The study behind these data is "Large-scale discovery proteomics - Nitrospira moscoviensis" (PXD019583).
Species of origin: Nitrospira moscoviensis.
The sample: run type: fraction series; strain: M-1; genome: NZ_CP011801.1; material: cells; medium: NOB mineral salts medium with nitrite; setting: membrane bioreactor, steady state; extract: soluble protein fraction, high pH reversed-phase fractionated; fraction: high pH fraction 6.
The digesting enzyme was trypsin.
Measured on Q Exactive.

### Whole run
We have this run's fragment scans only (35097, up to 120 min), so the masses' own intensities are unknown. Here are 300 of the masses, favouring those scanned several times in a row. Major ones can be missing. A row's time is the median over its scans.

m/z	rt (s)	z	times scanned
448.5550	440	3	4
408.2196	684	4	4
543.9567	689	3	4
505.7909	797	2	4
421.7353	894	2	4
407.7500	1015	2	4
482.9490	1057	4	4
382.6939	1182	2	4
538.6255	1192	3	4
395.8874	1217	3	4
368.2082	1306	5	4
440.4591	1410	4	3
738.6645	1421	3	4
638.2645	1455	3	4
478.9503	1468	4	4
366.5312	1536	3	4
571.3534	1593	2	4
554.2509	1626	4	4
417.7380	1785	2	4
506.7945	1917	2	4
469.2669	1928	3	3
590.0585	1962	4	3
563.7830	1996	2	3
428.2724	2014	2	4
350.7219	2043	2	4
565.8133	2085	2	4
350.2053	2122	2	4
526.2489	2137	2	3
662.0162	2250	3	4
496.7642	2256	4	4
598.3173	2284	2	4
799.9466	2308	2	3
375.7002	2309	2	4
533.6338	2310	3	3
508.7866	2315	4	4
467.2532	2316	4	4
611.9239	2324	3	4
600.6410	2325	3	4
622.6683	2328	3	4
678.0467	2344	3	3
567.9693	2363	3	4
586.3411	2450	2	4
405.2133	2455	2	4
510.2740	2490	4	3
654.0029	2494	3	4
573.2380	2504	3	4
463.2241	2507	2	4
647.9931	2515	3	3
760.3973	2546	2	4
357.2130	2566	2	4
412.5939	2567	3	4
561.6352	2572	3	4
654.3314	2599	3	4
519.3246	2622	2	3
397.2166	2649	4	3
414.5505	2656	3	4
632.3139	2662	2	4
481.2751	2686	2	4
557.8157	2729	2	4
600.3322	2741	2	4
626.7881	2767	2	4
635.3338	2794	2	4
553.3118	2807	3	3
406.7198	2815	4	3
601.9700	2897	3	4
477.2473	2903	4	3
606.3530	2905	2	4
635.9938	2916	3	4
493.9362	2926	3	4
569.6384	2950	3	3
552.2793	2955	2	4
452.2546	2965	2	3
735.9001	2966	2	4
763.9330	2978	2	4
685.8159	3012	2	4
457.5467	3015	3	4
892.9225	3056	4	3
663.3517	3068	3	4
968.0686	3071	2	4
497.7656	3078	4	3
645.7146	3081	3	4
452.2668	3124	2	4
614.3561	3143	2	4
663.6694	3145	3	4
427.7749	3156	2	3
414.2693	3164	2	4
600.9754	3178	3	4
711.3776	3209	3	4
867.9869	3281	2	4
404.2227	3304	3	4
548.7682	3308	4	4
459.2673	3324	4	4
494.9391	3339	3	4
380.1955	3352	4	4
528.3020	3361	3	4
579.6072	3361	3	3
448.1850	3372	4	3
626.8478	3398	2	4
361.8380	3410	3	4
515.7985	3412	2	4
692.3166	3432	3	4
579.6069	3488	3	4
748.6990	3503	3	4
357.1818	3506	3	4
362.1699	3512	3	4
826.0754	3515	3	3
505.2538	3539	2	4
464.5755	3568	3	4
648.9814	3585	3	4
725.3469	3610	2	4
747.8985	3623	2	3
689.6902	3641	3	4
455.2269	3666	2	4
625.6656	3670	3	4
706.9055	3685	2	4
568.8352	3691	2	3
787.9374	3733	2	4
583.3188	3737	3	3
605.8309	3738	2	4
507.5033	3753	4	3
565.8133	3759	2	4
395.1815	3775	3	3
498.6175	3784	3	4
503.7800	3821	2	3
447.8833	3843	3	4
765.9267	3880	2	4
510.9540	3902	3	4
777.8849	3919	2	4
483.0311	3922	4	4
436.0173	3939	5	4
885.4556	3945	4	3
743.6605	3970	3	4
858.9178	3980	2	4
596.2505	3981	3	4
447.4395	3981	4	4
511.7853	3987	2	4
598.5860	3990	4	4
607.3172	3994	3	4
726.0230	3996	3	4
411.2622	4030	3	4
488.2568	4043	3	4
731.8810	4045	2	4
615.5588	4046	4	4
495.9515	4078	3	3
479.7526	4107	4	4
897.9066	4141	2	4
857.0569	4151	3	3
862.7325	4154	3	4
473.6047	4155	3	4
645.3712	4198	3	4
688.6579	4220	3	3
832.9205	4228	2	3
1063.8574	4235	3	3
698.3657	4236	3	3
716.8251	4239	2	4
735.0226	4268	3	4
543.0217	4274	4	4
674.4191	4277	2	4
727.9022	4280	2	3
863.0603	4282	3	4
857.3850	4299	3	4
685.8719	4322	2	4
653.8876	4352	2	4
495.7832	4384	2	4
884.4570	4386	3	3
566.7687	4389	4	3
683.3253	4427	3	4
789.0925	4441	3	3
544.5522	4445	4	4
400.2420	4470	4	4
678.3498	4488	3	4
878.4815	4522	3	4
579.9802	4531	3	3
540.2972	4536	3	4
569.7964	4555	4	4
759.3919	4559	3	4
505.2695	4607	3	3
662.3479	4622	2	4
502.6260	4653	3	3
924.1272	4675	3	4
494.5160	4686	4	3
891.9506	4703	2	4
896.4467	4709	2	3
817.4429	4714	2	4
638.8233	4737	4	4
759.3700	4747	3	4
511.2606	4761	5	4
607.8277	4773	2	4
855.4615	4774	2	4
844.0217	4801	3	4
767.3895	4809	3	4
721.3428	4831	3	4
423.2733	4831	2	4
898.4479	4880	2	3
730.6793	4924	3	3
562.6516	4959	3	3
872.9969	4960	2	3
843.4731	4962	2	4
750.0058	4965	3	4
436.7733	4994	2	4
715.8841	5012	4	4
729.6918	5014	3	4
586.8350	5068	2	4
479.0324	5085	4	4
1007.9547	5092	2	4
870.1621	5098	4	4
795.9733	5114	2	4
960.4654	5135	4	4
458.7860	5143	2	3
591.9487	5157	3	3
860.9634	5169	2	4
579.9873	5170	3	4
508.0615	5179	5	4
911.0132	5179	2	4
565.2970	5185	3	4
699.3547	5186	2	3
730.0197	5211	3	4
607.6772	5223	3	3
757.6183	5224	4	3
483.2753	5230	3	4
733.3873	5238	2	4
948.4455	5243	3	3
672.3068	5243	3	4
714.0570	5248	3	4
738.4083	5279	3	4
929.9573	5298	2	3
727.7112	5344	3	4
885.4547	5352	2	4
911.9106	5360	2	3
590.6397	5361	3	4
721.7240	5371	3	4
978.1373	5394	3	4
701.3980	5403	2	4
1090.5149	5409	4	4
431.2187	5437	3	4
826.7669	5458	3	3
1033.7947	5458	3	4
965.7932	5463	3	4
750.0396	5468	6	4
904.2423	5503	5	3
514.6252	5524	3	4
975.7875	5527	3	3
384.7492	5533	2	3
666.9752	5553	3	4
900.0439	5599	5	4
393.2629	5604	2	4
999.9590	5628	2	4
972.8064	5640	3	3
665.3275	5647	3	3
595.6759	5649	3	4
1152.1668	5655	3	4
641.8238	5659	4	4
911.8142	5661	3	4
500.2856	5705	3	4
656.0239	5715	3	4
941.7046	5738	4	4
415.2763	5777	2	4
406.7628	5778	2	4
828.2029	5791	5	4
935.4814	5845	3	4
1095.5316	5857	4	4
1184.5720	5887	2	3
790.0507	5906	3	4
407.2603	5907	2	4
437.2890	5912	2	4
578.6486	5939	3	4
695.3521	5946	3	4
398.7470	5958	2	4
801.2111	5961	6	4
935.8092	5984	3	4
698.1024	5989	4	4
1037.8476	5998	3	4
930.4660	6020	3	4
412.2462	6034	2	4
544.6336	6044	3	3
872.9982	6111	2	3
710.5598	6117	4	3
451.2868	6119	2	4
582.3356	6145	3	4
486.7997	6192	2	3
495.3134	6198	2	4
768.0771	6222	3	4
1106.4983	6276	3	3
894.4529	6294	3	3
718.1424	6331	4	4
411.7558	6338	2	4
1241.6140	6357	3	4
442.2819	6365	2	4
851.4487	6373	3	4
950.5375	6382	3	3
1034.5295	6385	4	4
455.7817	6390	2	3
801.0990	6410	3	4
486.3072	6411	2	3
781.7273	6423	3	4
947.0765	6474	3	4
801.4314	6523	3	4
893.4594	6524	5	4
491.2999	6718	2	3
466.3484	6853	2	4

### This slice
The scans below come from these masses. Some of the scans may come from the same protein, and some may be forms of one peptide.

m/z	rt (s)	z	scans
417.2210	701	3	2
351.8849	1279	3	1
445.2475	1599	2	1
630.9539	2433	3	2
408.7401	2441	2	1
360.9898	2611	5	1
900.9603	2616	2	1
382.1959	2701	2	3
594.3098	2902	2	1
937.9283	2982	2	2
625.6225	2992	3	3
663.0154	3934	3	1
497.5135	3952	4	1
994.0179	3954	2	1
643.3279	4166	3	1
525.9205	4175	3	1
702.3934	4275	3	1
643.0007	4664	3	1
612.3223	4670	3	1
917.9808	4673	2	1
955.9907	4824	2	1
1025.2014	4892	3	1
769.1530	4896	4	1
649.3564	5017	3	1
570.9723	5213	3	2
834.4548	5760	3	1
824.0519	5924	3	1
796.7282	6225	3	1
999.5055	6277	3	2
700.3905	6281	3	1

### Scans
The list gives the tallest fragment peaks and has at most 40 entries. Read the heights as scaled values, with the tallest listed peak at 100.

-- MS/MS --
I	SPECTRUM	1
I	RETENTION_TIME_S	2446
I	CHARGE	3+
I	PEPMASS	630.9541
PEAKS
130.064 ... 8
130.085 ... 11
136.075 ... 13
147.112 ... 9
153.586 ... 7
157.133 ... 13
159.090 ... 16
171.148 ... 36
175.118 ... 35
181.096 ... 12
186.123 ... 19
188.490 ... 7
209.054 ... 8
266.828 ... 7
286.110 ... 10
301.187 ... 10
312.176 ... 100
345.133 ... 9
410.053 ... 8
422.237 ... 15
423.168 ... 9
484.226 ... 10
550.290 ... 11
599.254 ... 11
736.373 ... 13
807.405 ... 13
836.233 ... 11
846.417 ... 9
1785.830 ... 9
Sequences that fit:
- NHGNM[Oxidation]AEAGSVAWQFQK 90%
Protein: Probable transcriptional regulatory protein NITMOv2_0348 (NITMOv2_0348, A0A0K2G732)
Fragment matches: 130.085 -> y1-NH3, 147.112 -> y1, 159.090 -> imm(W), 422.237 -> y3, 423.168 -> b4, 550.290 -> y4, 736.373 -> y5, 807.405 -> y6

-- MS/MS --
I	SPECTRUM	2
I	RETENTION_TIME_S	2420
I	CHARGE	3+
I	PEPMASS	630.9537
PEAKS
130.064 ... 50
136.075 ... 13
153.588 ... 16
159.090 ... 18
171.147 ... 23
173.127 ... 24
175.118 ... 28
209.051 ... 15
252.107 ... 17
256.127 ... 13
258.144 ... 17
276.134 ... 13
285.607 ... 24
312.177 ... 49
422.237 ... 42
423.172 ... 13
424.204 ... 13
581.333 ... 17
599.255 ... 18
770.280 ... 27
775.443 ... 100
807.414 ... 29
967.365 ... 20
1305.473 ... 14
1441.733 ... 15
Same precursor as scan 1 and at about the same time. Shared peaks include scan 1's b4, y3 and y6.
Sequences that fit:
- NHGNM[Oxidation]AEAGSVAWQFQK 90%
Protein: Probable transcriptional regulatory protein NITMOv2_0348 (NITMOv2_0348, A0A0K2G732)
Fragment matches: 159.090 -> imm(W), 252.107 -> b2, 258.144 -> y2-NH3, 285.607 -> b5++, 422.237 -> y3, 423.172 -> b4, 770.280 -> b7, 807.414 -> y6, 967.365 -> b10-H2O

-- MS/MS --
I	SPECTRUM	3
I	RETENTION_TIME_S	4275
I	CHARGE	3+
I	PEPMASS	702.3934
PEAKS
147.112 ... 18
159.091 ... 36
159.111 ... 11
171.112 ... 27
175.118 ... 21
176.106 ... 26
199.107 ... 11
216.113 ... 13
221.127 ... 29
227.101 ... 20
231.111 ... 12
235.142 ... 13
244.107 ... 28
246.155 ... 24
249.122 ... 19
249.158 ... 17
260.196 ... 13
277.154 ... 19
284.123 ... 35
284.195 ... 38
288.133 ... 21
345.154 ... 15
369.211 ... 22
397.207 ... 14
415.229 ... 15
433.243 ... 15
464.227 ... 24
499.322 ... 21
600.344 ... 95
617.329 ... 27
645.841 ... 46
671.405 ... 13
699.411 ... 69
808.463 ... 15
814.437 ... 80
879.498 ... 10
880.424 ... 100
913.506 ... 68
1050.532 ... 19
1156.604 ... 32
Sequences that fit:
- GILYVVGIGPGAEAHATPAALK 90%
Protein: Cobalt-precorrin-3B C(17)-methyltransferase (cbiH, A0A0K2GAP9)
Fragment matches: 147.112 -> y1, 171.112 -> b2, 260.196 -> y2, 284.195 -> b3, 499.322 -> y5, 617.329 -> y13++, 645.841 -> y14++, 671.405 -> y7, 808.463 -> y8, 879.498 -> y9
Probable second peptide in the scan: FTGWVDVPLSQR, charge 2, m/z 702.87; its peaks: 175.118 -> y1, 249.122 -> b2, 600.344 -> y5, 699.411 -> y6, 814.437 -> y7, 913.506 -> y8, 1156.604 -> y10

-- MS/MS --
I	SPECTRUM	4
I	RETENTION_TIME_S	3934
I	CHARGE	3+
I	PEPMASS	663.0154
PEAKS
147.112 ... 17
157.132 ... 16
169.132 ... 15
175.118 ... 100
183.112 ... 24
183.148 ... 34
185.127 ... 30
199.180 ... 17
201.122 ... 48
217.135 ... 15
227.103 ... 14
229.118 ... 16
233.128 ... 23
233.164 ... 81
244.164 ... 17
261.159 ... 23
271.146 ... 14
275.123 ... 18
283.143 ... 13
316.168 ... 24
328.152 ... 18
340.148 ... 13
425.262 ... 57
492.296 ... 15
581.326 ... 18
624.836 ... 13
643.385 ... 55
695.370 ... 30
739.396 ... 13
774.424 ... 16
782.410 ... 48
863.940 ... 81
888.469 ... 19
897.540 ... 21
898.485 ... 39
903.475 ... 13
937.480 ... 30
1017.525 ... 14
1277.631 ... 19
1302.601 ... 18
Sequences that fit:
- IFYSIDRPDQIVDIHR 90%
Protein: Plasmid stabilization system (NITMOv2_2318, A0A0K2GCQ8)
Fragment matches: 175.118 -> y1, 233.164 -> a2, 261.159 -> b2, 425.262 -> y3, 624.836 -> y10++, 782.410 -> y13++, 863.940 -> y14++, 937.480 -> y15++
Probable second peptide in the scan: EVELKNPYENMGAQLVR, charge 3, m/z 664.00; its peaks: 229.118 -> b2, 643.385 -> y6, 774.424 -> y7, 888.469 -> y8, 1277.631 -> y11

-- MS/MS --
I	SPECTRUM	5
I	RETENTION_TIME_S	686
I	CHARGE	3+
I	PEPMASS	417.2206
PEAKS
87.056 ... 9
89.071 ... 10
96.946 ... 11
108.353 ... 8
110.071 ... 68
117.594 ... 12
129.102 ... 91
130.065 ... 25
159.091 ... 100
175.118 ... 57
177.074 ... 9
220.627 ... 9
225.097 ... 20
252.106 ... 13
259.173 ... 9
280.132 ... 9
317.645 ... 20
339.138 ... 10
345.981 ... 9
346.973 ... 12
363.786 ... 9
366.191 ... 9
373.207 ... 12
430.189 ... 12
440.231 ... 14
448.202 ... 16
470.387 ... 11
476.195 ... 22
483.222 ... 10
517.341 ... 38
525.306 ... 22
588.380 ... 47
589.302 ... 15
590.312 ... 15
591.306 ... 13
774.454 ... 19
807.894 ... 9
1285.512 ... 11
Sequences that fit:
- GGHSHWATIKR 99%
Protein: Probable transcriptional regulatory protein NITMOv2_0348 (NITMOv2_0348, A0A0K2G732)
Fragment matches: 87.056 -> a2, 110.071 -> imm(H), 159.091 -> imm(W), 175.118 -> y1, 225.097 -> int HS, 252.106 -> b3, 259.173 -> y4++, 339.138 -> b4, 448.202 -> a5, 476.195 -> b5, 517.341 -> y4, 588.380 -> y5, 774.454 -> y6

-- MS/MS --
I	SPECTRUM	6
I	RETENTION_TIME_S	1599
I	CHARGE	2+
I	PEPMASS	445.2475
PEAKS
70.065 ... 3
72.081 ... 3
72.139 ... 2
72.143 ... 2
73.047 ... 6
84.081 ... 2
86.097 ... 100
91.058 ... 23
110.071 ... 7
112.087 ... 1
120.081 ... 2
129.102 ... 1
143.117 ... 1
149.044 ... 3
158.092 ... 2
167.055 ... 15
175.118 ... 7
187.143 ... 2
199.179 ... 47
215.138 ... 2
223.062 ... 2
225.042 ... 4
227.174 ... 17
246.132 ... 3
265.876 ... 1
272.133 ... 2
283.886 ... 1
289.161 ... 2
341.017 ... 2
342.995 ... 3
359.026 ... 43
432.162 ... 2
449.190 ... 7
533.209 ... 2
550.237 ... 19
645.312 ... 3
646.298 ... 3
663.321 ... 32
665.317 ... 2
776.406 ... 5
Sequences that fit:
- LLLTC[Carbamidomethyl]NR 99%
Protein: Putative HIT-like protein (NITMOv2_0845, A0A0K2G8L1)
Fragment matches: 86.097 -> imm(L/I), 112.087 -> imm(R-NH3), 158.092 -> y1-NH3, 175.118 -> y1, 187.143 -> int LT-CO, 199.179 -> a2, 215.138 -> int LT, 227.174 -> b2, 272.133 -> y2-NH3, 289.161 -> y2, 432.162 -> y3-NH3, 449.190 -> y3, 533.209 -> y4-NH3, 550.237 -> y4, 645.312 -> y5-H2O, 646.298 -> y5-NH3, 663.321 -> y5, 776.406 -> y6

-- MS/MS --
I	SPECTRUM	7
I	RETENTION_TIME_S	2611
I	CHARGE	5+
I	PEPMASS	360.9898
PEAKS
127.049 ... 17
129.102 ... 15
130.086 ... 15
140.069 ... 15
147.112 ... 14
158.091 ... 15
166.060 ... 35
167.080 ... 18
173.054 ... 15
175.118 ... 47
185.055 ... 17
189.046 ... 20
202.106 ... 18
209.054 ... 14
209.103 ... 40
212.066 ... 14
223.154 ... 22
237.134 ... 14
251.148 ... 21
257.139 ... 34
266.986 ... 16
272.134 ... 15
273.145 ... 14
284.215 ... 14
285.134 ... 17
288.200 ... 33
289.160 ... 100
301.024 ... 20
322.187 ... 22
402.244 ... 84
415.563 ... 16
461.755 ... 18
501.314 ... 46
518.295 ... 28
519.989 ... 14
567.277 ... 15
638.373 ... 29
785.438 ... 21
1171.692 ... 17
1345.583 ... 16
Sequences that fit:
- DGGQTVAHLHFHVLGGR 99%
Protein: Putative HIT-like protein (NITMOv2_0845, A0A0K2G8L1)
Fragment matches: 158.091 -> y1-NH3, 173.054 -> b2, 175.118 -> y1, 209.103 -> int AH, 212.066 -> b3-H2O, 223.154 -> int HL-CO, 237.134 -> int HV, 251.148 -> int HL, 257.139 -> int HF-CO, 272.134 -> y3-NH3, 285.134 -> int HF, 289.160 -> y3, 322.187 -> int AHL, 402.244 -> y4, 461.755 -> y8++, 501.314 -> y5, 518.295 -> y9++, 638.373 -> y6, 785.438 -> y7

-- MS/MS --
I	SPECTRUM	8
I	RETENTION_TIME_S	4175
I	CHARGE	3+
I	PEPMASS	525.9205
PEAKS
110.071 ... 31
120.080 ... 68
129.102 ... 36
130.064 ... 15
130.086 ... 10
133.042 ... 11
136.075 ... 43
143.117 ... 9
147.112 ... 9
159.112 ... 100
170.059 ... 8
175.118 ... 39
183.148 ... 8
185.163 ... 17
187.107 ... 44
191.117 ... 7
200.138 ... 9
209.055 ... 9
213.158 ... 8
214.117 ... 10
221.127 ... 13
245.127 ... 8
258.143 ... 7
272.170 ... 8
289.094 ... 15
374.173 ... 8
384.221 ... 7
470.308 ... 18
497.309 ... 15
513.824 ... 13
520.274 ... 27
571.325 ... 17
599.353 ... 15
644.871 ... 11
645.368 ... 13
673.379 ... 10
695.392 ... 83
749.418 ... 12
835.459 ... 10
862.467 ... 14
Sequences that fit:
- C[Carbamidomethyl]GAFDYITKPFEK 90%
Protein: Sigma54 dependent transcriptional regulator (NITMOv2_4539, A0A0K2GIZ2)
Fragment matches: 120.080 -> imm(F), 129.102 -> y1-H2O, 130.086 -> y1-NH3, 133.042 -> a1, 136.075 -> imm(Y), 147.112 -> y1, 258.143 -> y2-H2O, 289.094 -> b3, 374.173 -> int PFE, 520.274 -> y4, 749.418 -> y6

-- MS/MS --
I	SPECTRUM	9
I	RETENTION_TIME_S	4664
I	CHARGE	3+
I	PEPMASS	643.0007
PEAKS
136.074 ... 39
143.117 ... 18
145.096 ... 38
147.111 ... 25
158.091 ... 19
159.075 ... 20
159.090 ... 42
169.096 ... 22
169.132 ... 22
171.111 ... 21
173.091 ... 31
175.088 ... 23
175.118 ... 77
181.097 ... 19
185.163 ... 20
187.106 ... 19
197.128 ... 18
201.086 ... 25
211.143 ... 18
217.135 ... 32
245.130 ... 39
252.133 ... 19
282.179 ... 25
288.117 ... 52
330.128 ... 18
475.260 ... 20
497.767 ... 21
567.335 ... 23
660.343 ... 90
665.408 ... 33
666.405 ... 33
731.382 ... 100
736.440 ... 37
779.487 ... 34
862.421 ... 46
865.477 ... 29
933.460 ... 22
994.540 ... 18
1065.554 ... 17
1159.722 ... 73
Sequences that fit:
- LNRAPLAEEAMAGWLER 90%
Protein: Uncharacterized protein (NITMOv2_0585, A0A0K2G7S2)
Fragment matches: 158.091 -> y1-NH3, 159.090 -> imm(W), 169.096 -> int AP, 173.091 -> int AE-CO, 175.118 -> y1, 201.086 -> int AE, 211.143 -> int PL, 282.179 -> int APL, 330.128 -> int AEE, 497.767 -> b9++, 660.343 -> y5, 665.408 -> b6, 731.382 -> y6, 736.440 -> b7, 862.421 -> y7, 865.477 -> b8, 933.460 -> y8, 994.540 -> b9, 1065.554 -> b10

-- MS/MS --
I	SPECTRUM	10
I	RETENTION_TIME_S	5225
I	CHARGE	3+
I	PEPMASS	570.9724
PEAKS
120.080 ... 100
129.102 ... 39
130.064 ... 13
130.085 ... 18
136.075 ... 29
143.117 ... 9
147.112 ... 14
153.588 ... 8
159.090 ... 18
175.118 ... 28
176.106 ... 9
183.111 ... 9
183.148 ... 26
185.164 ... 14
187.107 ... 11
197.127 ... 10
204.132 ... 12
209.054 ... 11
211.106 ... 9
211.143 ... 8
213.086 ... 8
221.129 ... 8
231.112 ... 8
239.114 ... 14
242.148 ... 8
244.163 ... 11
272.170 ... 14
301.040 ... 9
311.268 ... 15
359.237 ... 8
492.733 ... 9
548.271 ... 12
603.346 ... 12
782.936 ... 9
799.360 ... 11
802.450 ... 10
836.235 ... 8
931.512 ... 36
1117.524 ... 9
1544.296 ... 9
Sequences that fit: no reliable match

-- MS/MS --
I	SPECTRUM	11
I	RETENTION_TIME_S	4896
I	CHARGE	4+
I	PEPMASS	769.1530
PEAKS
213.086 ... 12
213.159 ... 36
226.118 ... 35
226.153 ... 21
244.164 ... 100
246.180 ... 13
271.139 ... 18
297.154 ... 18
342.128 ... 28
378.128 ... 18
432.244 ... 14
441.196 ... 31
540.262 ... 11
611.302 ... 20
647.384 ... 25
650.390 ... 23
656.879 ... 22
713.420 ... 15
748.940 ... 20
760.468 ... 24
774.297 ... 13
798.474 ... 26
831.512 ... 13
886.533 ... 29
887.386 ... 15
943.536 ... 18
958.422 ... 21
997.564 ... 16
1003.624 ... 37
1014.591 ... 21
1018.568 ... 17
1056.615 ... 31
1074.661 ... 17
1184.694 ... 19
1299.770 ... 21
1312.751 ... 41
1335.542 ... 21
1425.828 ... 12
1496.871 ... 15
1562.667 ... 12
Sequences that fit:
- VIYQDEHTLAFDDINPQAPVHSLIIPK 60%
- something else 40%
Protein: Putative HIT-like protein (NITMOv2_0845, A0A0K2G8L1), if the peptide is right
Fragment matches: 213.159 -> b2, 226.153 -> y2-H2O, 244.164 -> y2, 297.154 -> int PQA, 378.128 -> int FDD, 647.384 -> int PVHSLI, 650.390 -> y12++, 1003.624 -> y9, 1074.661 -> y10, 1299.770 -> y12

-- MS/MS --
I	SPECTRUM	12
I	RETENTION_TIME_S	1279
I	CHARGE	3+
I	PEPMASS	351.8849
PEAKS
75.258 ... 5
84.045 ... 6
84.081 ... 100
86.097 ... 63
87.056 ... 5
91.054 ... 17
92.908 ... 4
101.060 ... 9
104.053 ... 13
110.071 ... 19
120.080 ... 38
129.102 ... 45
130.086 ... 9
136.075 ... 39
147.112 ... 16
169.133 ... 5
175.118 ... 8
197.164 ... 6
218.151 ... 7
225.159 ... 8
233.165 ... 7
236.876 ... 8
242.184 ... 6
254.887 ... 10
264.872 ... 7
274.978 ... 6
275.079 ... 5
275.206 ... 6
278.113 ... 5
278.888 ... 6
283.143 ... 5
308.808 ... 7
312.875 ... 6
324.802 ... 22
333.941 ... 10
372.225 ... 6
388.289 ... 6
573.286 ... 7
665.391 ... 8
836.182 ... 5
Sequences that fit:
- KLFYNLKK 90%
Protein: RNA polymerase sigma factor (rpoH, A0A0K2G9U6)
Fragment matches: 84.081 -> imm(K-NH3), 86.097 -> imm(L/I), 87.056 -> imm(N), 120.080 -> imm(F), 129.102 -> y1-H2O, 130.086 -> y1-NH3, 136.075 -> imm(Y), 147.112 -> y1, 225.159 -> b2-NH3, 242.184 -> b2, 275.206 -> y2, 372.225 -> b3-NH3, 388.289 -> y3, 665.391 -> y5

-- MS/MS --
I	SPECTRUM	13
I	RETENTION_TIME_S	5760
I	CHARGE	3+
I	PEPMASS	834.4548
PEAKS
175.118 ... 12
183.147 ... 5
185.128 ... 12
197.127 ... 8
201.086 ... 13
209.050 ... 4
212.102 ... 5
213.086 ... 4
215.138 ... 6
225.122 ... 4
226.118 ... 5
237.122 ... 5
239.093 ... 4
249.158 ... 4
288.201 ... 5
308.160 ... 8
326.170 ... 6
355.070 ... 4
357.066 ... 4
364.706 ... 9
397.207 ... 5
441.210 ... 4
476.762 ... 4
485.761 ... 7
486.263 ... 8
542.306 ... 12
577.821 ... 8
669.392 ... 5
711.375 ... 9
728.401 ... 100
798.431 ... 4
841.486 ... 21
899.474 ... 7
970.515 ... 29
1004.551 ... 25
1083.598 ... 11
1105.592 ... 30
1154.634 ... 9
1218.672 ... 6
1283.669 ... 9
Sequences that fit:
- ALGDAKIETALAEITYIPQNTIR 99%
Protein: Probable transcriptional regulatory protein NITMOv2_0348 (NITMOv2_0348, A0A0K2G732)
Fragment matches: 175.118 -> y1, 185.128 -> b2, 197.127 -> int IT-H2O, 201.086 -> int AE, 215.138 -> int IT, 226.118 -> int PQ, 288.201 -> y2, 364.706 -> y6++, 441.210 -> int PQNT, 476.762 -> b10-H2O++, 485.761 -> b10++, 486.263 -> y4-NH3, 542.306 -> b11++, 577.821 -> b12++, 669.392 -> b7, 711.375 -> y6-NH3, 728.401 -> y6, 798.431 -> b8, 841.486 -> y7, 899.474 -> b9, 970.515 -> b10, 1004.551 -> y8, 1083.598 -> b11, 1105.592 -> y9, 1154.634 -> b12, 1218.672 -> y10, 1283.669 -> b13

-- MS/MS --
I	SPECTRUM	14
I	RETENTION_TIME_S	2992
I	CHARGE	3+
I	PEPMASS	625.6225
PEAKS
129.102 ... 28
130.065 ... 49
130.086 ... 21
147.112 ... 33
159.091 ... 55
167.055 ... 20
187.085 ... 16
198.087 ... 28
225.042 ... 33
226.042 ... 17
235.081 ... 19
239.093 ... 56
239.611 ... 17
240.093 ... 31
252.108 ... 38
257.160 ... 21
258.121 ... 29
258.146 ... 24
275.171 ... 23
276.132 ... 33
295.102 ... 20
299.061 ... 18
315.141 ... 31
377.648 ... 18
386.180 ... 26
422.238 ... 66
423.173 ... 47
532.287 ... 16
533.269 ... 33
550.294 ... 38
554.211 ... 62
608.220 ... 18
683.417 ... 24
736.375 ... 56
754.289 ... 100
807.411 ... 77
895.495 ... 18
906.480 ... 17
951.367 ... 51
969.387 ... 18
Compared with scan 2, the neutral mass is about 15.99 Da lighter. Shared peaks include scan 2's b2, b4, y3 and y6. Moved by the same mass: that scan's b7 to 754.289.
Sequences that fit:
- NHGNMAEAGSVAWQFQK 99%
Protein: Probable transcriptional regulatory protein NITMOv2_0348 (NITMOv2_0348, A0A0K2G732)
Fragment matches: 129.102 -> y1-H2O, 130.086 -> y1-NH3, 147.112 -> y1, 159.091 -> imm(W), 235.081 -> b2-NH3, 252.108 -> b2, 257.160 -> y2-H2O, 258.121 -> int AW, 258.146 -> y2-NH3, 275.171 -> y2, 276.132 -> int QF, 315.141 -> int WQ, 377.648 -> b7++, 386.180 -> int AWQ, 422.238 -> y3, 423.173 -> b4, 532.287 -> y4-H2O, 533.269 -> y4-NH3, 550.294 -> y4, 554.211 -> b5, 608.220 -> b6-NH3, 736.375 -> y5, 754.289 -> b7, 807.411 -> y6, 906.480 -> y7, 951.367 -> b10-H2O, 969.387 -> b10

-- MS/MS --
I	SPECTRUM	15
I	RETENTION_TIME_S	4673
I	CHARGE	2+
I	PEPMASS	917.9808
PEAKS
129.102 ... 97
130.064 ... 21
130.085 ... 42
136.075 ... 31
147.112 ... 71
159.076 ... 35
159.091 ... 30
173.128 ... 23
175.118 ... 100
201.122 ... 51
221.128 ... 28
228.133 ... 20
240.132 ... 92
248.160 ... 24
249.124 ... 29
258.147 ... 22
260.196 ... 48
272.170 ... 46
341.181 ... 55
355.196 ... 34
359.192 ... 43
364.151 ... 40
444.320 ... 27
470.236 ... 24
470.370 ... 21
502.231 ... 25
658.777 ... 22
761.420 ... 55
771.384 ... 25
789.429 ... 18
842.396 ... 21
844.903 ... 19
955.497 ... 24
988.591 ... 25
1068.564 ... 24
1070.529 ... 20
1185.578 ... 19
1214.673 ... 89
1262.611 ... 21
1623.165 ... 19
Sequences that fit:
- ASVTFDPEKVGMEALIK 99%
Protein: Mercuric transport protein periplasmic component (merP, A0A0K2GAJ4)
Fragment matches: 129.102 -> y1-H2O, 130.085 -> y1-NH3, 147.112 -> y1, 159.076 -> b2, 173.128 -> int VT-CO, 201.122 -> int VT, 221.128 -> int TF-CO, 240.132 -> b3-H2O, 249.124 -> int TF, 258.147 -> b3, 260.196 -> y2, 341.181 -> b4-H2O, 355.196 -> int PEK, 359.192 -> b4, 364.151 -> int TFD, 444.320 -> y4, 761.420 -> y7, 789.429 -> y14++, 988.591 -> y9, 1214.673 -> y11, 1262.611 -> b12

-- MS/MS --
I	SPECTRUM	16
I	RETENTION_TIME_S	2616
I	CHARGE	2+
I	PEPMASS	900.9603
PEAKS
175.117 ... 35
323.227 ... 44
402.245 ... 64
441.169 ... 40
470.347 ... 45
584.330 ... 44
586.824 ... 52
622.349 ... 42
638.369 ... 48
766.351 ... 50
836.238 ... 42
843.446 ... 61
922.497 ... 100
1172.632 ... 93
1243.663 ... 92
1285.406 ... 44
The same neutral mass as scan 7, in a different charge state and at about the same time. Shared peaks include that scan's y1, y4 and y6.
Sequences that fit:
- DGGQTVAHLHFHVLGGR 99%
Protein: Putative HIT-like protein (NITMOv2_0845, A0A0K2G8L1)
Fragment matches: 175.117 -> y1, 402.245 -> y4, 441.169 -> b5-H2O, 586.824 -> y10++, 622.349 -> y11++, 638.369 -> y6, 766.351 -> b8, 843.446 -> y16++, 922.497 -> y8, 1172.632 -> y10, 1243.663 -> y11

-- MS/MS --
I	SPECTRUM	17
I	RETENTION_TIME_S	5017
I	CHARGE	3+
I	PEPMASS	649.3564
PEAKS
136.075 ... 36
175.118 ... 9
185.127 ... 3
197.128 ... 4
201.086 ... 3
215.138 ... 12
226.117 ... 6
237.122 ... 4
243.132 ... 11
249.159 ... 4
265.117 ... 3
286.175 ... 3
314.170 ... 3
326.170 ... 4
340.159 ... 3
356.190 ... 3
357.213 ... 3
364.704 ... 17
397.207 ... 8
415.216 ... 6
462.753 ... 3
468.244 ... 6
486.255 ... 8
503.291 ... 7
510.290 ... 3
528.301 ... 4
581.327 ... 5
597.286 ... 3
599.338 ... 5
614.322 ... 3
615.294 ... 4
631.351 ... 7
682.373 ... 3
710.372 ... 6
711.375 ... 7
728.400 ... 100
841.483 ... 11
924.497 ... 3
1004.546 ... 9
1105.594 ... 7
Compared with scan 13, the neutral mass is about 555.30 Da lighter. Shared peaks include that scan's y1, y6, y6++ and y8. Shifted by that mass: that scan's b8 to 243.132 (b2 here), b10 to 415.216 (b4 here), b11 to 528.301 (b5 here), b12 to 599.338 (b6 here).
Sequences that fit:
- IETALAEITYIPQNTIR 99%
Protein: Probable transcriptional regulatory protein NITMOv2_0348 (NITMOv2_0348, A0A0K2G732)
Fragment matches: 136.075 -> imm(Y), 175.118 -> y1, 185.127 -> int AL, 201.086 -> int AE, 215.138 -> a2, 226.117 -> int PQ, 237.122 -> int TY-CO, 243.132 -> b2, 265.117 -> int TY, 286.175 -> int TAL, 314.170 -> int LAE, 326.170 -> b3-H2O, 340.159 -> int PQN, 356.190 -> y6-NH3++, 357.213 -> int TALA, 364.704 -> y6++, 397.207 -> b4-H2O, 415.216 -> b4, 503.291 -> y4, 510.290 -> b5-H2O, 528.301 -> b5, 581.327 -> b6-H2O, 599.338 -> b6, 614.322 -> y5-NH3, 631.351 -> y5, 710.372 -> b7-H2O, 711.375 -> y6-NH3, 728.400 -> y6, 924.497 -> b9-H2O, 1004.546 -> y8

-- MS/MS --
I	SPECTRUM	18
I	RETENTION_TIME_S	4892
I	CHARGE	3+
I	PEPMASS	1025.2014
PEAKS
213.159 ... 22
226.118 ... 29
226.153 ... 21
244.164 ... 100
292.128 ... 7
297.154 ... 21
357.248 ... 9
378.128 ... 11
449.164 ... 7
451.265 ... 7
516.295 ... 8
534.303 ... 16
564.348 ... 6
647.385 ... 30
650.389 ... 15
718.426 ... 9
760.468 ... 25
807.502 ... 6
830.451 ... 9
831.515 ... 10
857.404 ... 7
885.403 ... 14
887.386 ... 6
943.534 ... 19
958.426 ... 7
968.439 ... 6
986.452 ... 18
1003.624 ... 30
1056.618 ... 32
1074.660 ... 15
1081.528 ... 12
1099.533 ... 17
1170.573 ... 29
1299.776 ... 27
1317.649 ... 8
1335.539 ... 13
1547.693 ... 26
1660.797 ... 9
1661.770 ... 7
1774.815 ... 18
Sequences that fit:
- VIYQDEHTLAFDDINPQAPVHSLIIPK 99%
Protein: Putative HIT-like protein (NITMOv2_0845, A0A0K2G8L1)
Fragment matches: 213.159 -> b2, 226.118 -> int PQ, 226.153 -> y2-H2O, 244.164 -> y2, 292.128 -> int YQ, 297.154 -> int PQA, 357.248 -> y3, 378.128 -> int FDD, 449.164 -> int AFDD, 451.265 -> int HSLI, 534.303 -> int PVHSL, 647.385 -> int PVHSLI, 650.389 -> y12++, 807.502 -> y7, 885.403 -> b7, 968.439 -> b8-H2O, 986.452 -> b8, 1003.624 -> y9, 1074.660 -> y10, 1081.528 -> b9-H2O, 1099.533 -> b9, 1170.573 -> b10, 1299.776 -> y12, 1317.649 -> b11, 1547.693 -> b13, 1774.815 -> b15

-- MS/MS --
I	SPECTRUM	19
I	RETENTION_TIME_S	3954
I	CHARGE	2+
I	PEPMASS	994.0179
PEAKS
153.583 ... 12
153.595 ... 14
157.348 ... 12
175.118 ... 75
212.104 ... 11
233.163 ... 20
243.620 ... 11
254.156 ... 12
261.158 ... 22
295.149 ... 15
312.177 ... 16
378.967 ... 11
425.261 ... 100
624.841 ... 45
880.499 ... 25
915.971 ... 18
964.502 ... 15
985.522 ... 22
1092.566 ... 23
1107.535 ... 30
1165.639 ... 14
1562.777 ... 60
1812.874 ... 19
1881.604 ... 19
The same neutral mass as scan 4, at another charge and at about the same time. Recurring here: that scan's b2, y1, y3 and y10++.
Sequences that fit:
- IFYSIDRPDQIVDIHR 90%
Protein: Plasmid stabilization system (NITMOv2_2318, A0A0K2GCQ8)
Fragment matches: 175.118 -> y1, 233.163 -> a2, 261.158 -> b2, 295.149 -> y2-NH3, 312.177 -> y2, 425.261 -> y3, 624.841 -> y10++, 880.499 -> y7, 985.522 -> parent-NH3++, 1092.566 -> y9, 1107.535 -> b9, 1562.777 -> b13

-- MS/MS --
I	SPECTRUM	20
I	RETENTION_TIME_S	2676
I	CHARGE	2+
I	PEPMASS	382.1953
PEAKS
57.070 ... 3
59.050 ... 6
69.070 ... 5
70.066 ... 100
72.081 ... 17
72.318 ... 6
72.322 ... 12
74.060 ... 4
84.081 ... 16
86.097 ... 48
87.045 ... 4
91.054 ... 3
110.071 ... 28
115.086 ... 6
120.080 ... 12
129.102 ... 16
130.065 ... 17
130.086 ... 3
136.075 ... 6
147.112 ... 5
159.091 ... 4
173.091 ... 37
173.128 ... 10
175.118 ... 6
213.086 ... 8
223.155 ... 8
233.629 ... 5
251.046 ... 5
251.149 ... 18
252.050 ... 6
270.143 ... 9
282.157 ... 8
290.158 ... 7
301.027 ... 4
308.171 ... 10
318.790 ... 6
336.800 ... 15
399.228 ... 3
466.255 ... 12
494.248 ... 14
Sequences that fit:
- HLGWPPG 98%
Protein: Putative HIT-like protein (NITMOv2_0845, A0A0K2G8L1)
Fragment matches: 70.066 -> imm(P), 86.097 -> imm(L/I), 110.071 -> imm(H), 159.091 -> imm(W), 173.091 -> y2, 223.155 -> a2, 251.149 -> b2, 270.143 -> y3, 290.158 -> b3-H2O, 308.171 -> b3, 466.255 -> a4, 494.248 -> b4

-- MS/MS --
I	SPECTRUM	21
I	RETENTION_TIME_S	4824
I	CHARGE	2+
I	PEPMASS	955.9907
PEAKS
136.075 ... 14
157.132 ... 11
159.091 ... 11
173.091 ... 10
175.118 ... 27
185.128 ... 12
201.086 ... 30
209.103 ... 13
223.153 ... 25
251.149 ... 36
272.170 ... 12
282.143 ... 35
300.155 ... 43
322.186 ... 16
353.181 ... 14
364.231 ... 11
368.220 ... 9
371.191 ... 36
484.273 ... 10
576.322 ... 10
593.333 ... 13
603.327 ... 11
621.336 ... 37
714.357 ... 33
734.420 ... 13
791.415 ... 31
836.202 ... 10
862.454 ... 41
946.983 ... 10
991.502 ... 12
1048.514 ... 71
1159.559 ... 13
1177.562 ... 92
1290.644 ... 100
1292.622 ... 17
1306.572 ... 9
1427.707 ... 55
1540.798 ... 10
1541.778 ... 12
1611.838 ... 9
Sequences that fit:
- EAVALHLEGEAPAMFGLR 99%
Protein: HicB-like antitoxin of toxin-antitoxin system domain-containing protein (NITMOv2_4787, A0A0K2GJM5)
Fragment matches: 157.132 -> int AL-CO, 173.091 -> a2, 175.118 -> y1, 185.128 -> int AL, 201.086 -> b2, 223.153 -> int LH-CO, 251.149 -> int LH, 282.143 -> b3-H2O, 300.155 -> b3, 322.186 -> int ALH, 353.181 -> b4-H2O, 364.231 -> int LHL, 371.191 -> b4, 484.273 -> b5, 603.327 -> b6-H2O, 621.336 -> b6, 714.357 -> y13++, 734.420 -> b7, 791.415 -> y7, 862.454 -> y8, 946.983 -> parent-H2O++, 991.502 -> y9, 1048.514 -> y10, 1159.559 -> y11-H2O, 1177.562 -> y11, 1290.644 -> y12, 1427.707 -> y13, 1540.798 -> y14, 1611.838 -> y15

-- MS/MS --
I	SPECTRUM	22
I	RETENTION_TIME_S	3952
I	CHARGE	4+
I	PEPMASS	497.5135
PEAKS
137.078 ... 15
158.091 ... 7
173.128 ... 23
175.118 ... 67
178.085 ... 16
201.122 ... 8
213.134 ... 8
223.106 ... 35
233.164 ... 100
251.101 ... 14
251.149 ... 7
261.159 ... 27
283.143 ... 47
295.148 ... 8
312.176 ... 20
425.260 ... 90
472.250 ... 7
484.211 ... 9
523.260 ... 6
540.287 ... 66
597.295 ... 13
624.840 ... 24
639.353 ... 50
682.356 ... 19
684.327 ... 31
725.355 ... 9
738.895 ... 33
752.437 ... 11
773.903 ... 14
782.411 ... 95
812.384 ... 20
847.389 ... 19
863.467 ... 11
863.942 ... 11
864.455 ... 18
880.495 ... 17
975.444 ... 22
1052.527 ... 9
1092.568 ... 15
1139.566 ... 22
Same neutral mass as scan 4, at another charge and at about the same time. The peaks in common include scan 4's b2, y1, y3, y10++, y13++ and y14++.
Sequences that fit:
- IFYSIDRPDQIVDIHR 99%
Protein: Plasmid stabilization system (NITMOv2_2318, A0A0K2GCQ8)
Fragment matches: 158.091 -> y1-NH3, 173.128 -> int SI-CO, 175.118 -> y1, 201.122 -> int SI, 213.134 -> y3++, 223.106 -> int YS-CO, 233.164 -> a2, 251.101 -> int YS, 251.149 -> int IH, 261.159 -> b2, 295.148 -> y2-NH3, 312.176 -> y2, 425.260 -> y3, 472.250 -> int SIDR, 484.211 -> int DRPD, 523.260 -> y4-NH3, 540.287 -> y4, 624.840 -> y10++, 639.353 -> y5, 682.356 -> y11++, 738.895 -> y12++, 752.437 -> y6, 773.903 -> y13-NH3++, 782.411 -> y13++, 863.467 -> y7-NH3, 863.942 -> y14++, 880.495 -> y7, 1092.568 -> y9

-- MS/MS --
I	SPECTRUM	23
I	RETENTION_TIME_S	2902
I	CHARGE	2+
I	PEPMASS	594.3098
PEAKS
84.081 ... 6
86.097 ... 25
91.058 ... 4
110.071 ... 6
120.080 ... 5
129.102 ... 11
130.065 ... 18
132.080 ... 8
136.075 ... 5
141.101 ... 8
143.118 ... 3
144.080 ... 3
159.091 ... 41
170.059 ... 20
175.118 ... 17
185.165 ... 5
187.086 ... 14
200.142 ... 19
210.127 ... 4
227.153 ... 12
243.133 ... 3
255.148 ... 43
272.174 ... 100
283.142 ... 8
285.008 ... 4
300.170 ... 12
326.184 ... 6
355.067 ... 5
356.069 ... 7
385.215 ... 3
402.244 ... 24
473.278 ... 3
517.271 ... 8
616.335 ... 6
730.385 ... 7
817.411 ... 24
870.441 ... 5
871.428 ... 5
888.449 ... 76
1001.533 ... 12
Sequences that fit:
- WIASNVDNLR 99%
Protein: Plasmid stabilization system (NITMOv2_2318, A0A0K2GCQ8)
Fragment matches: 86.097 -> imm(L/I), 159.091 -> imm(W), 175.118 -> y1, 272.174 -> a2, 300.170 -> b2, 385.215 -> y3-NH3, 402.244 -> y3, 517.271 -> y4, 616.335 -> y5, 730.385 -> y6, 817.411 -> y7, 870.441 -> y8-H2O, 871.428 -> y8-NH3, 888.449 -> y8, 1001.533 -> y9

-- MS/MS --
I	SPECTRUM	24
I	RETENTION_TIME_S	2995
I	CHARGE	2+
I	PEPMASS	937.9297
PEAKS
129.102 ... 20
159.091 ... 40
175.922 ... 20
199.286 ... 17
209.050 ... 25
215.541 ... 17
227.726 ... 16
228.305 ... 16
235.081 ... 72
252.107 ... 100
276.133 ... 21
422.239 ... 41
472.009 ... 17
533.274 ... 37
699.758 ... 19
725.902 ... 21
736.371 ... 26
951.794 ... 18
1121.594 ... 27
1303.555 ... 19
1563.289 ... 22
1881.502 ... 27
Same neutral mass as scan 14, in a different charge state and at about the same time. Recurring here: that scan's b2, y3 and y5.
Sequences that fit:
- NHGNMAEAGSVAWQFQK 90%
Protein: Probable transcriptional regulatory protein NITMOv2_0348 (NITMOv2_0348, A0A0K2G732)
Fragment matches: 129.102 -> y1-H2O, 159.091 -> imm(W), 235.081 -> b2-NH3, 252.107 -> b2, 276.133 -> int QF, 422.239 -> y3, 533.274 -> y4-NH3, 736.371 -> y5, 1121.594 -> y10

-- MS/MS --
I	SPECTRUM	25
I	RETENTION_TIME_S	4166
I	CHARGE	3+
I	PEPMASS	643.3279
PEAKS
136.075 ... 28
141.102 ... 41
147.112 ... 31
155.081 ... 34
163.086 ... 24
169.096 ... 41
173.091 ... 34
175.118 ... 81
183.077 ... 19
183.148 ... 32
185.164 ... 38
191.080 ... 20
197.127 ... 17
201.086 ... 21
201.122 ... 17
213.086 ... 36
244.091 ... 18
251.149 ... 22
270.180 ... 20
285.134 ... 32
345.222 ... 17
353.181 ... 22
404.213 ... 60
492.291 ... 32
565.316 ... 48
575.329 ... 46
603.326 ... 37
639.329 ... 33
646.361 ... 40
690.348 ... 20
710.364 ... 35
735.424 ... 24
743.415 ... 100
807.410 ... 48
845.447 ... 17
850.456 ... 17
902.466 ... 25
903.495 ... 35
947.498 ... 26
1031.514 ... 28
Sequences that fit:
- EAVALHLEGEAPAM[Oxidation]FGLR with an M+1 precursor 90%
Protein: HicB-like antitoxin of toxin-antitoxin system domain-containing protein (NITMOv2_4787, A0A0K2GJM5)
Fragment matches: 173.091 -> a2, 175.118 -> y1, 183.077 -> b2-H2O, 201.086 -> b2, 345.222 -> y3, 353.181 -> b4-H2O, 404.213 -> y7++, 492.291 -> y4, 575.329 -> y5-CH4SO, 603.326 -> b6-H2O, 639.329 -> y5, 646.361 -> y6-CH4SO, 710.364 -> y6, 743.415 -> y7-CH4SO, 807.410 -> y7, 845.447 -> b8-H2O, 902.466 -> b9-H2O, 1031.514 -> b10-H2O

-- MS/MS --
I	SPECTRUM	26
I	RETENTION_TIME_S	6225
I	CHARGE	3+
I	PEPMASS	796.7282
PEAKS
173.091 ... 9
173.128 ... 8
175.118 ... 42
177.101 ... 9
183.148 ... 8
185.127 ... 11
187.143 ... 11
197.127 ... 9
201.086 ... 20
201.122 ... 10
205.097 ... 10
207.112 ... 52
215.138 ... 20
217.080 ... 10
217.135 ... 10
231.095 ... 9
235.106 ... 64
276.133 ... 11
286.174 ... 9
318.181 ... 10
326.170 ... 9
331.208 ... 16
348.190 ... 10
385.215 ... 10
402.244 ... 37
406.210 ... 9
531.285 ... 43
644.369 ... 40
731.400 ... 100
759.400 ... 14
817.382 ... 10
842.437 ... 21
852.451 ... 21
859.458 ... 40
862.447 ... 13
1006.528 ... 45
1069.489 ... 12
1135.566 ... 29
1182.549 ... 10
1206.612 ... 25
Sequences that fit:
- AYLTGFSEEALAEFQSIEAGVR 99%
Protein: Uncharacterized protein (NITMOv2_0585, A0A0K2G7S2)
Fragment matches: 173.091 -> int EA-CO, 173.128 -> int SI-CO, 175.118 -> y1, 177.101 -> int GF-CO, 185.127 -> int AL, 187.143 -> int LT-CO, 197.127 -> int LT-H2O, 201.086 -> int EA, 201.122 -> int SI, 205.097 -> int GF, 207.112 -> a2, 215.138 -> int LT, 217.080 -> int SE, 235.106 -> b2, 276.133 -> int FQ, 331.208 -> y3, 348.190 -> b3, 385.215 -> y4-NH3, 402.244 -> y4, 531.285 -> y5, 644.369 -> y6, 731.400 -> y7, 842.437 -> y8-NH3, 859.458 -> y8, 1006.528 -> y9, 1069.489 -> b10, 1135.566 -> y10, 1206.612 -> y11

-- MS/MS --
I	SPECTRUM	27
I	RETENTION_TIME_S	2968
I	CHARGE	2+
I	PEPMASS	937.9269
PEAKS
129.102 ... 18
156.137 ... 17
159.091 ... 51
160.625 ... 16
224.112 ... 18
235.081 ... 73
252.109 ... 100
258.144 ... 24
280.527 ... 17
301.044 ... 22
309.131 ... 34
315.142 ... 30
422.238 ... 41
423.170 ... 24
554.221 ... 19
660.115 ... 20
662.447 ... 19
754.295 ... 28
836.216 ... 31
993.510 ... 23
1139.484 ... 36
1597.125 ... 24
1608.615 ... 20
Same neutral mass as scan 14, at another charge and at about the same time. Shared peaks include scan 14's b2, b4, b5, b7 and y3.
Sequences that fit:
- NHGNMAEAGSVAWQFQK 99%
Protein: Probable transcriptional regulatory protein NITMOv2_0348 (NITMOv2_0348, A0A0K2G732)
Fragment matches: 129.102 -> y1-H2O, 159.091 -> imm(W), 224.112 -> a2, 235.081 -> b2-NH3, 252.109 -> b2, 258.144 -> y2-NH3, 309.131 -> b3, 315.142 -> int WQ, 422.238 -> y3, 423.170 -> b4, 554.221 -> b5, 754.295 -> b7, 993.510 -> y8, 1139.484 -> b12

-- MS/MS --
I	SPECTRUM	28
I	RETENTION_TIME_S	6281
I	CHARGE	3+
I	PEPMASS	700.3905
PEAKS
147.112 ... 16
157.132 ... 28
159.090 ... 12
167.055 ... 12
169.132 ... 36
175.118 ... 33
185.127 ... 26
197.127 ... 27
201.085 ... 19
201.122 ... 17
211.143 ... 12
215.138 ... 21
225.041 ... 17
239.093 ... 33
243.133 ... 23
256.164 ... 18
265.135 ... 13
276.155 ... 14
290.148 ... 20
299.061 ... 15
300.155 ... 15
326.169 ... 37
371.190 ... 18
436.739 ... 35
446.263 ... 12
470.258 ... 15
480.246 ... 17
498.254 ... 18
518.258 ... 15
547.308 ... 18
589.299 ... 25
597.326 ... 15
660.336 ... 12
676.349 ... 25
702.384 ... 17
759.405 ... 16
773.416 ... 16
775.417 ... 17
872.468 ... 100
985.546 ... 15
Sequences that fit:
- AAFLDAIAVLELPVETAVEK 99%
Protein: Uncharacterized protein (NITMOv2_0585, A0A0K2G7S2)
Fragment matches: 147.112 -> y1, 256.164 -> int AIA, 276.155 -> y2, 290.148 -> b3, 300.155 -> int LDA, 326.169 -> int PVE, 371.190 -> int DAIA, 436.739 -> y8++, 446.263 -> y4, 498.254 -> int PVETA, 518.258 -> b5, 547.308 -> y5, 589.299 -> b6, 597.326 -> int PVETAV, 676.349 -> y6, 702.384 -> b7, 773.416 -> b8, 775.417 -> y7, 872.468 -> y8, 985.546 -> y9

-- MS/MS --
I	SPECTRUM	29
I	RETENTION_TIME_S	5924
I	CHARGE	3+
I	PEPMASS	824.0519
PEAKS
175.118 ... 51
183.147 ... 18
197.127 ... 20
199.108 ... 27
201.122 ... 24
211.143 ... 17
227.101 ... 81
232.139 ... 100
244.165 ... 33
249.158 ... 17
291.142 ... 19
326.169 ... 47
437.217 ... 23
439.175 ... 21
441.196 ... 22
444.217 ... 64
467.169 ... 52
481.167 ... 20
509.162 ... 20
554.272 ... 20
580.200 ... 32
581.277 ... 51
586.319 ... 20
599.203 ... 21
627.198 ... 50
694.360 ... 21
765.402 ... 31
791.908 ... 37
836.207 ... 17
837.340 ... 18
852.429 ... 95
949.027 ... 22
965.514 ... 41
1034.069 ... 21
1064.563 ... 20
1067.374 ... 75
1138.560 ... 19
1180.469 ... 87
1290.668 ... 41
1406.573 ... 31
Sequences that fit:
- C[Pyro-carbamidomethyl]SVHC[Carbamidomethyl]PLDDLPEVLSAIHPDGR 70%
- something else 30%
Protein: Uncharacterized protein (NITMOv2_0585, A0A0K2G7S2), if the peptide is right
Fragment matches: 175.118 -> y1, 183.147 -> int PL-CO, 199.108 -> int PE-CO, 201.122 -> int LS, 211.143 -> int PL, 227.101 -> int PE, 232.139 -> y2, 291.142 -> y5++, 326.169 -> int PLD, 439.175 -> a4, 441.196 -> int PLDD, 444.217 -> y4, 467.169 -> b4, 581.277 -> y5, 599.203 -> a5, 627.198 -> b5, 694.360 -> y6, 765.402 -> y7, 837.340 -> b7, 852.429 -> y8, 965.514 -> y9, 1180.469 -> b10, 1290.668 -> y12, 1406.573 -> b12

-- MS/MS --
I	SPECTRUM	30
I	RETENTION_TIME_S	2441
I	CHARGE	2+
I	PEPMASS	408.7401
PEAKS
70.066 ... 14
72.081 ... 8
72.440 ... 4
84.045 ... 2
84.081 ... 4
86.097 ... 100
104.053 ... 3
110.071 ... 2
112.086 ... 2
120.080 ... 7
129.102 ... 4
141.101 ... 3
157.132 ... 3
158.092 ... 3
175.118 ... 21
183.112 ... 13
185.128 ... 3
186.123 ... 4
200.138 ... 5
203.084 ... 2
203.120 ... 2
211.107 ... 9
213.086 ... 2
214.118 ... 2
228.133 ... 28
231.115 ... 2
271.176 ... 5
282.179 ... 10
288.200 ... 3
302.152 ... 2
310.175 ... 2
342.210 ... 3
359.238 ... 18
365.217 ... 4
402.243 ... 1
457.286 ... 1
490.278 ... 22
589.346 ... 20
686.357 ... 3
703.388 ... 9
Sequences that fit:
- LNVMAIR 99%
Protein: Sigma54 dependent transcriptional regulator (NITMOv2_4539, A0A0K2GIZ2)
Fragment matches: 72.081 -> imm(V), 86.097 -> imm(L/I), 104.053 -> imm(M), 112.086 -> imm(R-NH3), 157.132 -> int AI-CO, 158.092 -> y1-NH3, 175.118 -> y1, 185.128 -> int AI, 186.123 -> int NV-CO, 200.138 -> a2, 203.084 -> int MA, 203.120 -> int VM-CO, 211.107 -> b2-NH3, 214.118 -> int NV, 228.133 -> b2, 231.115 -> int VM, 271.176 -> y2-NH3, 288.200 -> y2, 302.152 -> int VMA, 310.175 -> b3-NH3, 342.210 -> y3-NH3, 359.238 -> y3, 490.278 -> y4, 589.346 -> y5, 686.357 -> y6-NH3, 703.388 -> y6

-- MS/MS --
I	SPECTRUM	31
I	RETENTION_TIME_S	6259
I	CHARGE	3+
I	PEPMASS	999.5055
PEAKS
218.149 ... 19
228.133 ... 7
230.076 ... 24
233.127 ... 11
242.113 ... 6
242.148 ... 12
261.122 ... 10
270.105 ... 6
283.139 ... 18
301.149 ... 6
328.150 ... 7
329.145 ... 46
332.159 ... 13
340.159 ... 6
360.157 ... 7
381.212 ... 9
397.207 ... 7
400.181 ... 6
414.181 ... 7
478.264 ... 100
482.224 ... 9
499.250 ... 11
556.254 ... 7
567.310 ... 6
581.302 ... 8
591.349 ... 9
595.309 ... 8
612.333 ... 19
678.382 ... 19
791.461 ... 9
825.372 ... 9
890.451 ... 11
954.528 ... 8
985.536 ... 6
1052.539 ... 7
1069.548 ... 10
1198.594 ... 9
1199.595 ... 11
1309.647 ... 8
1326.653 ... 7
Sequences that fit:
- NDVLGLLQFTDPGQGLQEDYLSLPYAK with an M+2 precursor 95%
Protein: Sigma54 dependent transcriptional regulator (NITMOv2_4539, A0A0K2GIZ2)
Fragment matches: 218.149 -> y2, 230.076 -> b2, 233.127 -> int PY-CO, 242.148 -> int LQ, 261.122 -> int PY, 270.105 -> int DPG, 283.139 -> int PGQ, 301.149 -> a3, 329.145 -> b3, 332.159 -> int PYA, 340.159 -> int PGQG, 381.212 -> y3, 478.264 -> y4, 482.224 -> b5-NH3, 499.250 -> b5, 581.302 -> int PGQGLQ, 591.349 -> y5, 595.309 -> b6-NH3, 612.333 -> b6, 678.382 -> y6, 791.461 -> y7, 954.528 -> y8, 1069.548 -> y9, 1198.594 -> y10, 1199.595 -> b11-NH3, 1326.653 -> y11

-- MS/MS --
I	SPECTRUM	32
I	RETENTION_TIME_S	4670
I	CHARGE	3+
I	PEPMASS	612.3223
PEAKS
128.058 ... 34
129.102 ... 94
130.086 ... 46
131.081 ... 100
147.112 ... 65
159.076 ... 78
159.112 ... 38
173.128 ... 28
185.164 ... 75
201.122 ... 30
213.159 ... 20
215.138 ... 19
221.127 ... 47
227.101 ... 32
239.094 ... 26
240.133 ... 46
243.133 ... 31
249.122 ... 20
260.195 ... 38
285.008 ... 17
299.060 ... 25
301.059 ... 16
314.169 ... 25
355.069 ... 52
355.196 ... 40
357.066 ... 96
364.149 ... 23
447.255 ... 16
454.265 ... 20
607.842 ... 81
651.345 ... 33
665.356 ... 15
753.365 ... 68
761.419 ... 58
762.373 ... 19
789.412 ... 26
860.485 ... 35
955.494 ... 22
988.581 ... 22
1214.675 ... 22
The same neutral mass as scan 15, in a different charge state and at about the same time. Recurring here: scan 15's b2, y1, y2, y7, y9, y11 and y14++.
Sequences that fit:
- ASVTFDPEKVGMEALIK 99%
Protein: Mercuric transport protein periplasmic component (merP, A0A0K2GAJ4)
Fragment matches: 129.102 -> y1-H2O, 130.086 -> y1-NH3, 131.081 -> a2, 147.112 -> y1, 159.076 -> b2, 240.133 -> b3-H2O, 260.195 -> y2, 314.169 -> int EAL, 355.196 -> int PEK, 364.149 -> int TFD, 454.265 -> int PEKV, 607.842 -> y11++, 665.356 -> y12++, 761.419 -> y7, 789.412 -> y14++, 860.485 -> y8, 988.581 -> y9, 1214.675 -> y11

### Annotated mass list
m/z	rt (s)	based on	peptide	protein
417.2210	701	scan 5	GGHSHWATIKR	Probable transcriptional regulatory protein NITMOv2_0348 (A0A0K2G732)
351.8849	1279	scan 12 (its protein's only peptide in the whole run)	KLFYNLKK	rpoH (rests on one peptide)
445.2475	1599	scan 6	LLLTC[Carbamidomethyl]NR	Putative HIT-like protein (A0A0K2G8L1)
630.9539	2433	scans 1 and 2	NHGNM[Oxidation]AEAGSVAWQFQK	Probable transcriptional regulatory protein NITMOv2_0348 (A0A0K2G732)
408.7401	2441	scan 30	LNVMAIR	Sigma54 dependent transcriptional regulator (A0A0K2GIZ2)
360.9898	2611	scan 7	DGGQTVAHLHFHVLGGR	Putative HIT-like protein (A0A0K2G8L1)
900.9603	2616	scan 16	DGGQTVAHLHFHVLGGR	Putative HIT-like protein (A0A0K2G8L1)
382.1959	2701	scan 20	HLGWPPG	Putative HIT-like protein (A0A0K2G8L1)
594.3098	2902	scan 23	WIASNVDNLR	Plasmid stabilization system (A0A0K2GCQ8)
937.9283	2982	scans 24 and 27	NHGNMAEAGSVAWQFQK	Probable transcriptional regulatory protein NITMOv2_0348 (A0A0K2G732)
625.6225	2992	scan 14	NHGNMAEAGSVAWQFQK	Probable transcriptional regulatory protein NITMOv2_0348 (A0A0K2G732)
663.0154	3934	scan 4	IFYSIDRPDQIVDIHR	Plasmid stabilization system (A0A0K2GCQ8)
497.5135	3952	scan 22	IFYSIDRPDQIVDIHR	Plasmid stabilization system (A0A0K2GCQ8)
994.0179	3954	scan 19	IFYSIDRPDQIVDIHR	Plasmid stabilization system (A0A0K2GCQ8)
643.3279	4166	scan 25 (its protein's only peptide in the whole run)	EAVALHLEGEAPAM[Oxidation]FGLR with an M+1 precursor	HicB-like antitoxin of toxin-antitoxin system domain-containing protein (A0A0K2GJM5) (rests on one peptide)
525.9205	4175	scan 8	C[Carbamidomethyl]GAFDYITKPFEK	Sigma54 dependent transcriptional regulator (A0A0K2GIZ2)
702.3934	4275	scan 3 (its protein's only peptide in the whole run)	GILYVVGIGPGAEAHATPAALK	cbiH (rests on one peptide)
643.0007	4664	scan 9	LNRAPLAEEAMAGWLER	Uncharacterized protein (A0A0K2G7S2)
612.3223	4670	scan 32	ASVTFDPEKVGMEALIK	merP
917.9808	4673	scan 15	ASVTFDPEKVGMEALIK	merP
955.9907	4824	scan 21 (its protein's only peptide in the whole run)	EAVALHLEGEAPAMFGLR	HicB-like antitoxin of toxin-antitoxin system domain-containing protein (A0A0K2GJM5) (rests on one peptide)
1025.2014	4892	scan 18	VIYQDEHTLAFDDINPQAPVHSLIIPK	Putative HIT-like protein (A0A0K2G8L1)
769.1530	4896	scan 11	VIYQDEHTLAFDDINPQAPVHSLIIPK (uncertain)	Putative HIT-like protein (A0A0K2G8L1), if the peptide is right
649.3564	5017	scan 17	IETALAEITYIPQNTIR	Probable transcriptional regulatory protein NITMOv2_0348 (A0A0K2G732)
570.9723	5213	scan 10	not assigned	-
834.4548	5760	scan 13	ALGDAKIETALAEITYIPQNTIR	Probable transcriptional regulatory protein NITMOv2_0348 (A0A0K2G732)
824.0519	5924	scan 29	C[Pyro-carbamidomethyl]SVHC[Carbamidomethyl]PLDDLPEVLSAIHPDGR (uncertain)	Uncharacterized protein (A0A0K2G7S2), if the peptide is right
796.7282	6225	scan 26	AYLTGFSEEALAEFQSIEAGVR	Uncharacterized protein (A0A0K2G7S2)
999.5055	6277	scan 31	NDVLGLLQFTDPGQGLQEDYLSLPYAK with an M+2 precursor	Sigma54 dependent transcriptional regulator (A0A0K2GIZ2)
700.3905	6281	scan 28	AAFLDAIAVLELPVETAVEK	Uncharacterized protein (A0A0K2G7S2)

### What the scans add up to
- Scans 1, 2, 5, 13, 14, 17, 24 and 27: 4 peptides of Probable transcriptional regulatory protein NITMOv2_0348 (NITMOv2_0348, A0A0K2G732). These scans cover residues 2-12, 119-135 and 185-207 of its 252 residues.
- Scans 4, 19, 22 and 23: 2 peptides of Plasmid stabilization system (NITMOv2_2318, A0A0K2GCQ8). These scans cover residues 33-42 and 63-78 of its 86 residues.
- Scans 6, 7, 16, 18 and 20: 4 peptides of Putative HIT-like protein (NITMOv2_0845, A0A0K2G8L1). These scans cover residues 18-44, 64-70 and 91-114 of its 114 residues. Scan 11 may belong here too.
- Scans 8, 30 and 31: 3 peptides of Sigma54 dependent transcriptional regulator (NITMOv2_4539, A0A0K2GIZ2). These scans cover residues 108-120, 315-321 and 393-419 of its 472 residues.
- Scans 9, 26 and 28: 3 peptides of Uncharacterized protein (NITMOv2_0585, A0A0K2G7S2). These scans cover residues 160-179, 236-257 and 322-338 of its 353 residues. Scan 29 may belong here too.